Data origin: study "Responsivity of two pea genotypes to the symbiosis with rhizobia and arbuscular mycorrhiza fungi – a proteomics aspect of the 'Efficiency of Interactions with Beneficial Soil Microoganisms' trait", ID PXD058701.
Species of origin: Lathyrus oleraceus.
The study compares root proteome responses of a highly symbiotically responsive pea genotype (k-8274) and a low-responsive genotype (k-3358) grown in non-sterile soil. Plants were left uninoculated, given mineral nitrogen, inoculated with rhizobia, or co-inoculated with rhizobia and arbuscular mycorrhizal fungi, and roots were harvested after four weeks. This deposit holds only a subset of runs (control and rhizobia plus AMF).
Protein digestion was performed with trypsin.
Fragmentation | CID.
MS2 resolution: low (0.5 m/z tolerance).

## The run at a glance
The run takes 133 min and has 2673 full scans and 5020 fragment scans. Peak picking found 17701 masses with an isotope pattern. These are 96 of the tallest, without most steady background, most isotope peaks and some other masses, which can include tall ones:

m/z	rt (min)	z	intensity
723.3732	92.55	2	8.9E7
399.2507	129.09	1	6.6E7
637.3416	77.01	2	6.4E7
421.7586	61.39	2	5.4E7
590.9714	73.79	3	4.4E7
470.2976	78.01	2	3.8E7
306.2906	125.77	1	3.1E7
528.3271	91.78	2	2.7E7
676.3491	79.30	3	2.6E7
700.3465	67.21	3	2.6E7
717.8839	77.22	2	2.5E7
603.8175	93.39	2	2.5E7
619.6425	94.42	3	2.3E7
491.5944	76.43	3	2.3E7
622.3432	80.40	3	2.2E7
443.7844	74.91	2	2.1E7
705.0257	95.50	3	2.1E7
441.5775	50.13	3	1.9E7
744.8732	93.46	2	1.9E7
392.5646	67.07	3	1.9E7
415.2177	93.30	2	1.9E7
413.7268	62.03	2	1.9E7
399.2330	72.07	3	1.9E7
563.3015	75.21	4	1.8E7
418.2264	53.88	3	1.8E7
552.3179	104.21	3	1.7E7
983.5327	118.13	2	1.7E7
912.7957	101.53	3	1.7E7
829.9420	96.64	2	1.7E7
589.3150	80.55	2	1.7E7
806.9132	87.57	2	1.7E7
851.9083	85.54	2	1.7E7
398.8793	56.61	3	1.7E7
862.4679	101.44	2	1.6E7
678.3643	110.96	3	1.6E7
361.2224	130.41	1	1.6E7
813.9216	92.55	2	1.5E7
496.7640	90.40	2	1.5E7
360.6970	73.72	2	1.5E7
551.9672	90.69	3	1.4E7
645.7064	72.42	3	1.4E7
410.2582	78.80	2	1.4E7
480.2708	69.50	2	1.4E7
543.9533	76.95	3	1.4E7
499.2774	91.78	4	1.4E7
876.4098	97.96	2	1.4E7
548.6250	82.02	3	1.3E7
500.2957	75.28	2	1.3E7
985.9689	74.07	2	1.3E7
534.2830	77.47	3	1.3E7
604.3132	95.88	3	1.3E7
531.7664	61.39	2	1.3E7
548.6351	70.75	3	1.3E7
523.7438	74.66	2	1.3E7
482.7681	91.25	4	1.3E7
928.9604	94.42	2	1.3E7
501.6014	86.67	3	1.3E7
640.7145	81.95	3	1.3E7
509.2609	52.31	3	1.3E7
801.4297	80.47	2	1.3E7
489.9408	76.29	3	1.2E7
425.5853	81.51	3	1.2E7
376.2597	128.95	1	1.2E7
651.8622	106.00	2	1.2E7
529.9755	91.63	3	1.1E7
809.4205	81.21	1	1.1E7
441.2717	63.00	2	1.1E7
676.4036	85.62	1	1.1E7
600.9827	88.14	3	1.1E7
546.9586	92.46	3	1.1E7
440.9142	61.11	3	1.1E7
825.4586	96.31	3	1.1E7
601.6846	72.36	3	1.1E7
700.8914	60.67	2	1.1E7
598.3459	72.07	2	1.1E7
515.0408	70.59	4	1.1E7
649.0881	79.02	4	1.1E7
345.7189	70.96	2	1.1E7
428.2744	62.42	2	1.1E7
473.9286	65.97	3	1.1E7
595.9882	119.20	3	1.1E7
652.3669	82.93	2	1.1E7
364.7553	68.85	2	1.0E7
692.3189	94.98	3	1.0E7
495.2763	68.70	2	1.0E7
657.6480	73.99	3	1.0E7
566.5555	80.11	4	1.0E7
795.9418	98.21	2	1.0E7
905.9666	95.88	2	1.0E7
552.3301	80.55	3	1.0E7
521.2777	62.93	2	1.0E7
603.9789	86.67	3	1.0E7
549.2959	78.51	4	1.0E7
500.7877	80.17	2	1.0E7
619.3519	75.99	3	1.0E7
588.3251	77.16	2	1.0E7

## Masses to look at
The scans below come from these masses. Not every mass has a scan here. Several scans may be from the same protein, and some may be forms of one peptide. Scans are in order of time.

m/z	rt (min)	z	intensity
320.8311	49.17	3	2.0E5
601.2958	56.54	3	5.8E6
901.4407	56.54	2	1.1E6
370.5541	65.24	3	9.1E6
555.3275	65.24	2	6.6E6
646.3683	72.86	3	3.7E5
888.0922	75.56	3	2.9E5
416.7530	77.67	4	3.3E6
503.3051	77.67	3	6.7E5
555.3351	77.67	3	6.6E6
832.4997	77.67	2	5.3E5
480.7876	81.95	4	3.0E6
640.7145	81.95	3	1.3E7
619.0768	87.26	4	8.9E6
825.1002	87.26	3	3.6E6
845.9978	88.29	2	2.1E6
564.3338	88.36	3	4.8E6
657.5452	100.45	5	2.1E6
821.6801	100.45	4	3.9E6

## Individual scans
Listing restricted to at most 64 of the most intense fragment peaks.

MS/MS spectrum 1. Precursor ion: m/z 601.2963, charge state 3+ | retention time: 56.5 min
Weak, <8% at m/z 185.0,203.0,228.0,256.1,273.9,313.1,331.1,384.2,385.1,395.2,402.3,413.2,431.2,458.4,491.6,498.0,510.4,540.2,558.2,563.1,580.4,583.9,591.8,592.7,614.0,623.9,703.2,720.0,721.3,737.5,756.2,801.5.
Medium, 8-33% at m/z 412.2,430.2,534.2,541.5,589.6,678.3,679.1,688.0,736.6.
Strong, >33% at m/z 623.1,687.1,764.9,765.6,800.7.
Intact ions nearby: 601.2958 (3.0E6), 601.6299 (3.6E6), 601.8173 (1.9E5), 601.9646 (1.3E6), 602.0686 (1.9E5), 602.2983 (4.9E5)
Candidates:
#1 DSAGVQYSPTLQAHAEK (fairly confident, 90%)
Marked peaks:
m/z 256.1: b3-H2O
m/z 313.1: b4-H2O
m/z 331.1: b4
m/z 402.3: a5
m/z 412.2: b5-H2O
m/z 413.2: b5-H2O isotope
m/z 430.2: b5
m/z 431.2: b5 isotope
m/z 498.0: y9++
m/z 534.2: y15+++
m/z 540.2: b6-H2O
m/z 541.5: y10++
m/z 558.2: b6
m/z 623.1: y11++
m/z 687.1: y12++
m/z 703.2: b7-H2O
m/z 736.6: y13++
m/z 764.9: y14++
m/z 800.7: y15++

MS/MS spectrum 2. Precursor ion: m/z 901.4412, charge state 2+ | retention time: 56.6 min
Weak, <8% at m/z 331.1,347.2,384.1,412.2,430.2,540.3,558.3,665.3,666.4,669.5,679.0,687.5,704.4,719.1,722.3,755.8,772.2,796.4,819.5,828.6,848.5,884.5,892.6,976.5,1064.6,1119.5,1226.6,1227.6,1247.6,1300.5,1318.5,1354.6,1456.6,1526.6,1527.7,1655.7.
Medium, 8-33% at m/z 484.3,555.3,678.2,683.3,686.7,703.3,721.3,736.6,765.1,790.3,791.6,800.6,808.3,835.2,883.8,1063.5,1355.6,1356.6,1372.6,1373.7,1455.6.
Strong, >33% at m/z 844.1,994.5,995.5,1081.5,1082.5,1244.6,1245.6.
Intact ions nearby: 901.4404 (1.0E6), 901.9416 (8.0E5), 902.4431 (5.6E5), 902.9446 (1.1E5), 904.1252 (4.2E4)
Same neutral mass as scan 1, at another charge and at about the same time. Recurring here: that scan's b4, b5, b6, y12++, y13++, y14++ and y15++.
Candidates:
#1 DSAGVQYSPTLQAHAEK (confident, 99%)
Marked peaks:
m/z 331.1: b4
m/z 347.2: y3
m/z 412.2: b5-H2O
m/z 430.2: b5
m/z 484.3: y4
m/z 540.3: b6-H2O
m/z 555.3: y5
m/z 558.3: b6
m/z 665.3: y6-H2O
m/z 666.4: y6-NH3
m/z 683.3: y6
m/z 686.7: y12++
m/z 703.3: b7-H2O
m/z 704.4: b7-H2O isotope
m/z 721.3: b7
m/z 722.3: b7 isotope
m/z 736.6: y13++
m/z 765.1: y14++
m/z 790.3: b8-H2O
m/z 796.4: y7
m/z 800.6: y15++
m/z 808.3: b8
m/z 844.1: y16++
m/z 892.6: precursor-H2O++
m/z 976.5: y9-H2O
m/z 994.5: y9
m/z 995.5: y9 isotope
m/z 1063.5: y10-H2O
m/z 1081.5: y10
m/z 1082.5: y10 isotope
m/z 1119.5: b11
m/z 1226.6: y11-H2O
m/z 1244.6: y11
m/z 1245.6: y11 isotope
m/z 1247.6: b12
m/z 1300.5: b13-H2O
m/z 1318.5: b13
m/z 1354.6: y12-H2O
m/z 1355.6: y12-NH3
m/z 1356.6: y12-NH3 isotope
m/z 1372.6: y12
m/z 1373.7: y12 isotope
m/z 1455.6: b14
m/z 1456.6: b14 isotope
m/z 1526.6: b15
m/z 1527.7: b15 isotope
m/z 1655.7: b16

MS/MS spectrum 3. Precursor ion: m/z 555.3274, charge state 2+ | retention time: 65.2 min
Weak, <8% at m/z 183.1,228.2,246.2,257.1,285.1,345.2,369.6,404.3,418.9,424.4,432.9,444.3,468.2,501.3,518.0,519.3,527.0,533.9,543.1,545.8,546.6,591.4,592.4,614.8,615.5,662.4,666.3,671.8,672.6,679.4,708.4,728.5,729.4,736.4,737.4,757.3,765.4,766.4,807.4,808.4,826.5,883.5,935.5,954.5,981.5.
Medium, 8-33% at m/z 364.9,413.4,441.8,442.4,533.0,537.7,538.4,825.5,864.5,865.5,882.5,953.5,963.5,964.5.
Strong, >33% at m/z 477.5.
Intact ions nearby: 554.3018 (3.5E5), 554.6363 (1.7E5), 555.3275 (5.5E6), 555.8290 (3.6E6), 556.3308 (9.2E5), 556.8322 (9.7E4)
Candidates:
#1 GVAGPHFVVVK (confident, 99%)
Marked peaks:
m/z 246.2: y2
m/z 345.2: y3
m/z 364.9: y6++
m/z 413.4: y7++
m/z 441.8: y8++
m/z 444.3: y4
m/z 477.5: y9++
m/z 519.3: b6
m/z 527.0: y10++
m/z 591.4: y5
m/z 592.4: y5 isotope
m/z 666.3: b7
m/z 728.5: y6
m/z 729.4: y6 isotope
m/z 765.4: b8
m/z 766.4: b8 isotope
m/z 825.5: y7
m/z 826.5: y7 isotope
m/z 864.5: b9
m/z 882.5: y8
m/z 883.5: y8 isotope
m/z 953.5: y9
m/z 954.5: y9 isotope
m/z 963.5: b10
m/z 964.5: b10 isotope

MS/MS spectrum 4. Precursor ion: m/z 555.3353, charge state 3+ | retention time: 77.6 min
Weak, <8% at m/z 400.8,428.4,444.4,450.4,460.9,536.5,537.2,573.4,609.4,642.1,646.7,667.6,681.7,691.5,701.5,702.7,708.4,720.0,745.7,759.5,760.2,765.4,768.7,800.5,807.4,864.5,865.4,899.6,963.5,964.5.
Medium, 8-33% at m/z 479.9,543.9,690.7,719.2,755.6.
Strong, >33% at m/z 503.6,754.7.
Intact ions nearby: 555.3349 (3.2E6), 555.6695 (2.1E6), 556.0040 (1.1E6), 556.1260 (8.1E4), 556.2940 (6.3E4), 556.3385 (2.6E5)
Against scan 3, this peptide measures about 554.34 Da heavier. The peaks in common include scan 3's b9 and b10. Moved by the same mass, divided by the ion's charge: that scan's y6++ to 642.1 (y11++ here), y7++ to 690.7 (y12++ here), y8++ to 719.2 (y13++ here), y9++ to 754.7 (y14++ here).
Candidates:
#1 GVAGPHFVVVKEALLK (confident, 99%)
Marked peaks:
m/z 460.9: y12+++
m/z 479.9: y13+++
m/z 503.6: y14+++
m/z 536.5: y15+++
m/z 642.1: y11++
m/z 681.7: y12-H2O++
m/z 690.7: y12++
m/z 701.5: y6
m/z 702.7: y6 isotope
m/z 719.2: y13++
m/z 754.7: y14++
m/z 864.5: b9
m/z 865.4: b9 isotope
m/z 963.5: b10
m/z 964.5: b10 isotope

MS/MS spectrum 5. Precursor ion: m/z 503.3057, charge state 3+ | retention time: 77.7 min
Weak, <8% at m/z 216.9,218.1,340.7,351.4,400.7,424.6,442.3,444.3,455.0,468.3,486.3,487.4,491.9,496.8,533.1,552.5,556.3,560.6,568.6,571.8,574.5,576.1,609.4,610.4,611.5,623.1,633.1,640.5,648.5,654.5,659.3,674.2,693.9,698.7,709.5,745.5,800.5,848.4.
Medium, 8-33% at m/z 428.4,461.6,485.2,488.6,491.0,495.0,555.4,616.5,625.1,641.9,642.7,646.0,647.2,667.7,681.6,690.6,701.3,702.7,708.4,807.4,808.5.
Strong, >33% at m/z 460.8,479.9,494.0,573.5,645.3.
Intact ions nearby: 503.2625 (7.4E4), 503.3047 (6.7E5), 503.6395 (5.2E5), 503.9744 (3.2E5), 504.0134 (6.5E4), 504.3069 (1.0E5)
Relative to scan 4, this peptide measures about 156.09 Da lighter. The two peak together, so the shorter may have broken off the longer in the ion source. The peaks in common include that scan's y6, y11++, y12++, y12+++ and y13+++. Moved by the same mass: that scan's b9 to 708.4 (b7 here), b10 to 807.4 (b8 here).
Candidates:
#1 AGPHFVVVKEALLK (confident, 99%)
Marked peaks:
m/z 428.4: y11+++
m/z 444.3: y4
m/z 460.8: y12+++
m/z 468.3: b9++
m/z 479.9: y13+++
m/z 491.0: y9-H2O++
m/z 555.4: y5-H2O
m/z 573.5: y5 or y10++
m/z 609.4: b6
m/z 625.1: b12++
m/z 641.9: y11++
m/z 681.6: b13++ or y12-H2O++
m/z 690.6: y12++
m/z 701.3: y6
m/z 708.4: b7
m/z 709.5: b7 isotope
m/z 800.5: y7
m/z 807.4: b8
m/z 808.5: b8 isotope

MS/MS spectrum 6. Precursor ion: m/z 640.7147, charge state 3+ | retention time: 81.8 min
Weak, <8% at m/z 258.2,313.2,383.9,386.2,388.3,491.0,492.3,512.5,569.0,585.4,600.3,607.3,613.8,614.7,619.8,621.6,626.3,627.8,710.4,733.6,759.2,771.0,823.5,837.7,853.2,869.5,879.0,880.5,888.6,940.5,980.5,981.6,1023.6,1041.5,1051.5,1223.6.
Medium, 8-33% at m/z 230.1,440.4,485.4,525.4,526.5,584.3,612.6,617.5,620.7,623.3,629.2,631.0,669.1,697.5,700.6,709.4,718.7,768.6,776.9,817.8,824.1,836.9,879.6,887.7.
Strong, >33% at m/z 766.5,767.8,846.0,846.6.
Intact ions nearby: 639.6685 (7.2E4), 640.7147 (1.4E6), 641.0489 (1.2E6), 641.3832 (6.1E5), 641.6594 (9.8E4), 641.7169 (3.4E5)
Candidates:
#1 TKGVVVLGDATLGAIHIQK (confident, 99%)
Marked peaks:
m/z 230.1: b2
m/z 258.2: y2-NH3
m/z 386.2: b4
m/z 388.3: y3
m/z 440.4: y8++ or y13-H2O+++
m/z 485.4: b5
m/z 491.0: y9++
m/z 525.4: y4
m/z 569.0: b12-H2O++
m/z 584.3: b6
m/z 585.4: b6 isotope
m/z 612.6: y12++
m/z 669.1: y13++
m/z 697.5: b7
m/z 709.4: y6 or y14-H2O++
m/z 718.7: y14++
m/z 766.5: y7
m/z 767.8: y15++
m/z 817.8: y16++
m/z 823.5: b17++
m/z 846.0: y17++
m/z 869.5: b9
m/z 879.6: y8
m/z 880.5: y8 isotope
m/z 887.7: b18++
m/z 940.5: b10
m/z 980.5: y9
m/z 981.6: y9 isotope
m/z 1023.6: b11-H2O
m/z 1041.5: b11
m/z 1223.6: y12

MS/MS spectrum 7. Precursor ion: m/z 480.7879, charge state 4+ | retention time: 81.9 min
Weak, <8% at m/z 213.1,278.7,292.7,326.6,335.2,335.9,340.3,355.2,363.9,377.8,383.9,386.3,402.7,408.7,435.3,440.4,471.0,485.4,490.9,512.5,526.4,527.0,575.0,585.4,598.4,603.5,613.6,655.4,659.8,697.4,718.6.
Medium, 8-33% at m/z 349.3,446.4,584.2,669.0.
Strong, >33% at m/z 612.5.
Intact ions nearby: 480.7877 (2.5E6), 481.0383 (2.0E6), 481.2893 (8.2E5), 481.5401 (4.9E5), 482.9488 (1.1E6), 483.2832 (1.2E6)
The same neutral mass as scan 6, at another charge and at about the same time. Shared peaks include scan 6's b7, y9++, y12++, y13++ and y14++.
Candidates:
#1 TKGVVVLGDATLGAIHIQK (confident, 99%)
Marked peaks:
m/z 292.7: b6++
m/z 349.3: b7++
m/z 377.8: b8++
m/z 408.7: y12+++
m/z 446.4: y13+++
m/z 471.0: b10++
m/z 490.9: y9++
m/z 526.4: y10++
m/z 584.2: y11++ or b6
m/z 612.5: y12++
m/z 669.0: y13++
m/z 697.4: b7
m/z 718.6: y14++

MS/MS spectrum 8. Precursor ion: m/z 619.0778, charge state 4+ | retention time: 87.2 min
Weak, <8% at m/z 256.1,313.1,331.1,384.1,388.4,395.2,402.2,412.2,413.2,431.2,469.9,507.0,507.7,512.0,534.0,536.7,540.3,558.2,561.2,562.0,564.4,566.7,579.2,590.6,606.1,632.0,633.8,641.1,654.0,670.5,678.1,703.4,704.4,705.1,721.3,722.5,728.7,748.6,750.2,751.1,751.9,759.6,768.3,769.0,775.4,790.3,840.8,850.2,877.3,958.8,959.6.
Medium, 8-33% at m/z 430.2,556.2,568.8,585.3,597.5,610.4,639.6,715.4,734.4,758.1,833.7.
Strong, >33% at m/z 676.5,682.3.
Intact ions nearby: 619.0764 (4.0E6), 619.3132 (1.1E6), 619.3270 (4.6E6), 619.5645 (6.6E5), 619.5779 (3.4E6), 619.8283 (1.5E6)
Relative to scan 2, this peptide measures about 671.41 Da heavier. Recurring here: that scan's b4, b5, b6 and b7.
Candidates:
#1 DSAGVQYSPTLQAHAEKVFGLVR (fairly confident, 90%)
Marked peaks:
m/z 331.1: b4
m/z 412.2: b5-H2O
m/z 413.2: b5-H2O isotope
m/z 430.2: b5
m/z 431.2: b5 isotope
m/z 556.2: y15+++
m/z 558.2: b6
m/z 585.3: y16+++
m/z 639.6: y17+++
m/z 682.3: y18+++
m/z 704.4: b7-NH3
m/z 715.4: y19+++
m/z 721.3: b7
m/z 722.5: b7 isotope
m/z 758.1: y21+++
m/z 833.7: y15++
m/z 958.8: y17++

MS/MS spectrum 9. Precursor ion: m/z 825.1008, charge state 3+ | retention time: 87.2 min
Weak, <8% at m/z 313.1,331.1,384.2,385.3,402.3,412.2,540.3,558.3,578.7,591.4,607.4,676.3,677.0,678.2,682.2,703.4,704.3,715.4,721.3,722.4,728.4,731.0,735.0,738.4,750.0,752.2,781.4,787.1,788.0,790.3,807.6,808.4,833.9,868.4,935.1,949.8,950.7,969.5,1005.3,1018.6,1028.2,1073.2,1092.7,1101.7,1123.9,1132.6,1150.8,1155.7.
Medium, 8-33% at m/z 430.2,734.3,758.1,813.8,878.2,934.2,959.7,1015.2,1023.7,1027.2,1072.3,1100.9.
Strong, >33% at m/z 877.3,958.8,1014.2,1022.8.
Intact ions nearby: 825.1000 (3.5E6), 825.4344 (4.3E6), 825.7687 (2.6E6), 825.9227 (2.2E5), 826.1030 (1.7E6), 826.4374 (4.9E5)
The same neutral mass as scan 8, at another charge and at about the same time. Shared peaks include scan 8's b4, b5, b6, b7, y17++ and y21+++.
Candidates:
#1 DSAGVQYSPTLQAHAEKVFGLVR (confident, 99%)
Marked peaks:
m/z 331.1: b4
m/z 412.2: b5-H2O
m/z 430.2: b5
m/z 540.3: b6-H2O
m/z 558.3: b6
m/z 703.4: b7-H2O
m/z 704.3: b7-H2O isotope
m/z 721.3: b7
m/z 722.4: b7 isotope
m/z 758.1: y21+++
m/z 790.3: b8-H2O
m/z 808.4: b8
m/z 877.3: y16++
m/z 958.8: y17++
m/z 1022.8: y18++
m/z 1072.3: y19++
m/z 1100.9: y20++ or b21++

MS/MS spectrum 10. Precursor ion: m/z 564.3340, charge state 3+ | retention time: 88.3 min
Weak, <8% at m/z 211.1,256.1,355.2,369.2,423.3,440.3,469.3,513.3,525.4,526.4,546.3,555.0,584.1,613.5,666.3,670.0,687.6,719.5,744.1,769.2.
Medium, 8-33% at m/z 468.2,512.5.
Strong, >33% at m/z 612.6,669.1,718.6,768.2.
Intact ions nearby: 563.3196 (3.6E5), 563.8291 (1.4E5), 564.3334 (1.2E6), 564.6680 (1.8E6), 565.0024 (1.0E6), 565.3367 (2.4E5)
Compared with scan 6, this peptide measures about 229.14 Da lighter. Recurring here: that scan's y12++, y13++, y14++ and y15++. Shifted by that mass: that scan's b5 to 256.1 (b3 here), b6 to 355.2 (b4 here), b7 to 468.2 (b5 here).
Candidates:
#1 GVVVLGDATLGAIHIQK (fairly confident, 90%)
Marked peaks:
m/z 256.1: b3
m/z 355.2: b4
m/z 468.2: b5
m/z 469.3: b5 isotope
m/z 512.5: y15+++
m/z 612.6: y12++
m/z 669.1: y13++
m/z 718.6: y14++
m/z 768.2: y15++

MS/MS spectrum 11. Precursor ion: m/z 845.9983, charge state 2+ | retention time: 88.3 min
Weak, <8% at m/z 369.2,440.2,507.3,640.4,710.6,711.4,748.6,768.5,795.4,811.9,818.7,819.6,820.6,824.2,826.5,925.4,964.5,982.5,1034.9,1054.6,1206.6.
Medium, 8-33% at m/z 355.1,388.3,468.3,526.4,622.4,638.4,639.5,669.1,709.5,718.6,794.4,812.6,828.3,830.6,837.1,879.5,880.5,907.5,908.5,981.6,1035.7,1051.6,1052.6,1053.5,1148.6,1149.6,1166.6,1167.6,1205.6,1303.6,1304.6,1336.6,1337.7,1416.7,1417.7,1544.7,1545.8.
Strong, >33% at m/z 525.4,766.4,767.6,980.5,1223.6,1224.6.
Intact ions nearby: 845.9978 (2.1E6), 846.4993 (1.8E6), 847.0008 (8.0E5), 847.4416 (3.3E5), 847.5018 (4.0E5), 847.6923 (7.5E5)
Same neutral mass as scan 10, in a different charge state and at about the same time. Shared peaks include scan 10's b4, b5, y13++ and y14++.
Candidates:
#1 GVVVLGDATLGAIHIQK (confident, 99%)
Marked peaks:
m/z 355.1: b4
m/z 388.3: y3
m/z 468.3: b5
m/z 525.4: y4 or b6
m/z 622.4: b7-H2O
m/z 638.4: y5
m/z 639.5: y5 isotope
m/z 669.1: y13++
m/z 709.5: y6
m/z 710.6: y6 isotope
m/z 711.4: b8
m/z 718.6: y14++
m/z 766.4: y7
m/z 767.6: y7 isotope
m/z 794.4: b9-H2O
m/z 837.1: precursor-H2O++
m/z 879.5: y8
m/z 880.5: y8 isotope
m/z 907.5: b10-H2O
m/z 908.5: b10-H2O isotope
m/z 925.4: b10
m/z 964.5: b11-H2O
m/z 980.5: y9
m/z 981.6: y9 isotope
m/z 982.5: b11
m/z 1051.6: y10
m/z 1052.6: y10 isotope
m/z 1148.6: b13-H2O or y11-H2O
m/z 1166.6: y11 or b13
m/z 1205.6: y12-H2O
m/z 1223.6: y12
m/z 1224.6: y12 isotope
m/z 1303.6: b14
m/z 1304.6: b14 isotope
m/z 1336.6: y13
m/z 1337.7: y13 isotope
m/z 1416.7: b15
m/z 1417.7: b15 isotope
m/z 1544.7: b16
m/z 1545.8: b16 isotope

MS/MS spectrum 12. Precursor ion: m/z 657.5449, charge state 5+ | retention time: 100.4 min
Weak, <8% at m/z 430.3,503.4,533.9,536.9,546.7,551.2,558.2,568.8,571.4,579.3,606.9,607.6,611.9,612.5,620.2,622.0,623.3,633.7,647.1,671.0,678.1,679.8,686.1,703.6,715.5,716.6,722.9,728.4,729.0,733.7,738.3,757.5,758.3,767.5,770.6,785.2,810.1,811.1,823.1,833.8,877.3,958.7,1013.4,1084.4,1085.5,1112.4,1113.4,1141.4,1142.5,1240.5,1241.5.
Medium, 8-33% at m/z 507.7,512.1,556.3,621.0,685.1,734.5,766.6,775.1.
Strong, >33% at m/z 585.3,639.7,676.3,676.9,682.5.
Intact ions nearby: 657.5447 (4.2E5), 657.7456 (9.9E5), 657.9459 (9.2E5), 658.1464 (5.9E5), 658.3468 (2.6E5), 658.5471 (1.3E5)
Compared with scan 8, this peptide measures about 810.41 Da heavier. Recurring here: scan 8's y15++, y15+++, y16+++, y17++, y17+++ and y18+++. Moved by the same mass: that scan's b4 to 1141.4 (b11 here), b5 to 1240.5 (b12 here).
Candidates:
#1 GMFSFLKDSAGVQYSPTLQAHAEKVFGLVR (fairly confident, 90%)
Marked peaks:
m/z 507.7: b9++
m/z 556.3: y15+++
m/z 571.4: b11++
m/z 585.3: y16+++
m/z 621.0: b12++
m/z 639.7: y17+++
m/z 682.5: y18+++
m/z 685.1: b13++
m/z 734.5: y13++ or y20+++
m/z 766.6: b14++
m/z 810.1: b15++
m/z 833.8: y15++
m/z 877.3: y16++
m/z 958.7: y17++
m/z 1084.4: b10
m/z 1085.5: b10 isotope
m/z 1141.4: b11
m/z 1142.5: b11 isotope
m/z 1240.5: b12
m/z 1241.5: b12 isotope

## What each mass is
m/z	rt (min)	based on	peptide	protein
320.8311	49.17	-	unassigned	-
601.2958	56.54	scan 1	DSAGVQYSPTLQAHAEK	Leghemoglobin-1 (A0A9D4XQT3)
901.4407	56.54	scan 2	DSAGVQYSPTLQAHAEK	Leghemoglobin-1 (A0A9D4XQT3)
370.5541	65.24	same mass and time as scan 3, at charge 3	GVAGPHFVVVK	Leghemoglobin-1 (A0A9D4XQT3)
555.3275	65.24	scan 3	GVAGPHFVVVK	Leghemoglobin-1 (A0A9D4XQT3)
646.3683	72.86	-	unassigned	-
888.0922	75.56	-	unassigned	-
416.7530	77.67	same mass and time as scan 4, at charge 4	GVAGPHFVVVKEALLK	Leghemoglobin-1 (A0A9D4XQT3)
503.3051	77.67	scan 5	AGPHFVVVKEALLK	Leghemoglobin-1 (A0A9D4XQT3)
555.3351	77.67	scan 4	GVAGPHFVVVKEALLK	Leghemoglobin-1 (A0A9D4XQT3)
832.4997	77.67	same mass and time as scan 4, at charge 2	GVAGPHFVVVKEALLK	Leghemoglobin-1 (A0A9D4XQT3)
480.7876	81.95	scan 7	TKGVVVLGDATLGAIHIQK	Leghemoglobin-1 (A0A9D4XQT3)
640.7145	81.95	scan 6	TKGVVVLGDATLGAIHIQK	Leghemoglobin-1 (A0A9D4XQT3)
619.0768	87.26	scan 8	DSAGVQYSPTLQAHAEKVFGLVR	Leghemoglobin-1 (A0A9D4XQT3)
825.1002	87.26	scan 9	DSAGVQYSPTLQAHAEKVFGLVR	Leghemoglobin-1 (A0A9D4XQT3)
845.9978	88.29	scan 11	GVVVLGDATLGAIHIQK	Leghemoglobin-1 (A0A9D4XQT3)
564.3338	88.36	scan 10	GVVVLGDATLGAIHIQK	Leghemoglobin-1 (A0A9D4XQT3)
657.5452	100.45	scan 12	GMFSFLKDSAGVQYSPTLQAHAEKVFGLVR	Leghemoglobin-1 (A0A9D4XQT3)
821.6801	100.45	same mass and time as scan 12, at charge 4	GMFSFLKDSAGVQYSPTLQAHAEKVFGLVR	Leghemoglobin-1 (A0A9D4XQT3)

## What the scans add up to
- Scans 1, 2, 3, 4, 5, 6, 7, 8, 9, 10, 11 and 12: 8 peptides of Leghemoglobin-1 (KIW84_030845, A0A9D4XQT3). These scans cover residues 42-71 and 79-113 of its 147 residues.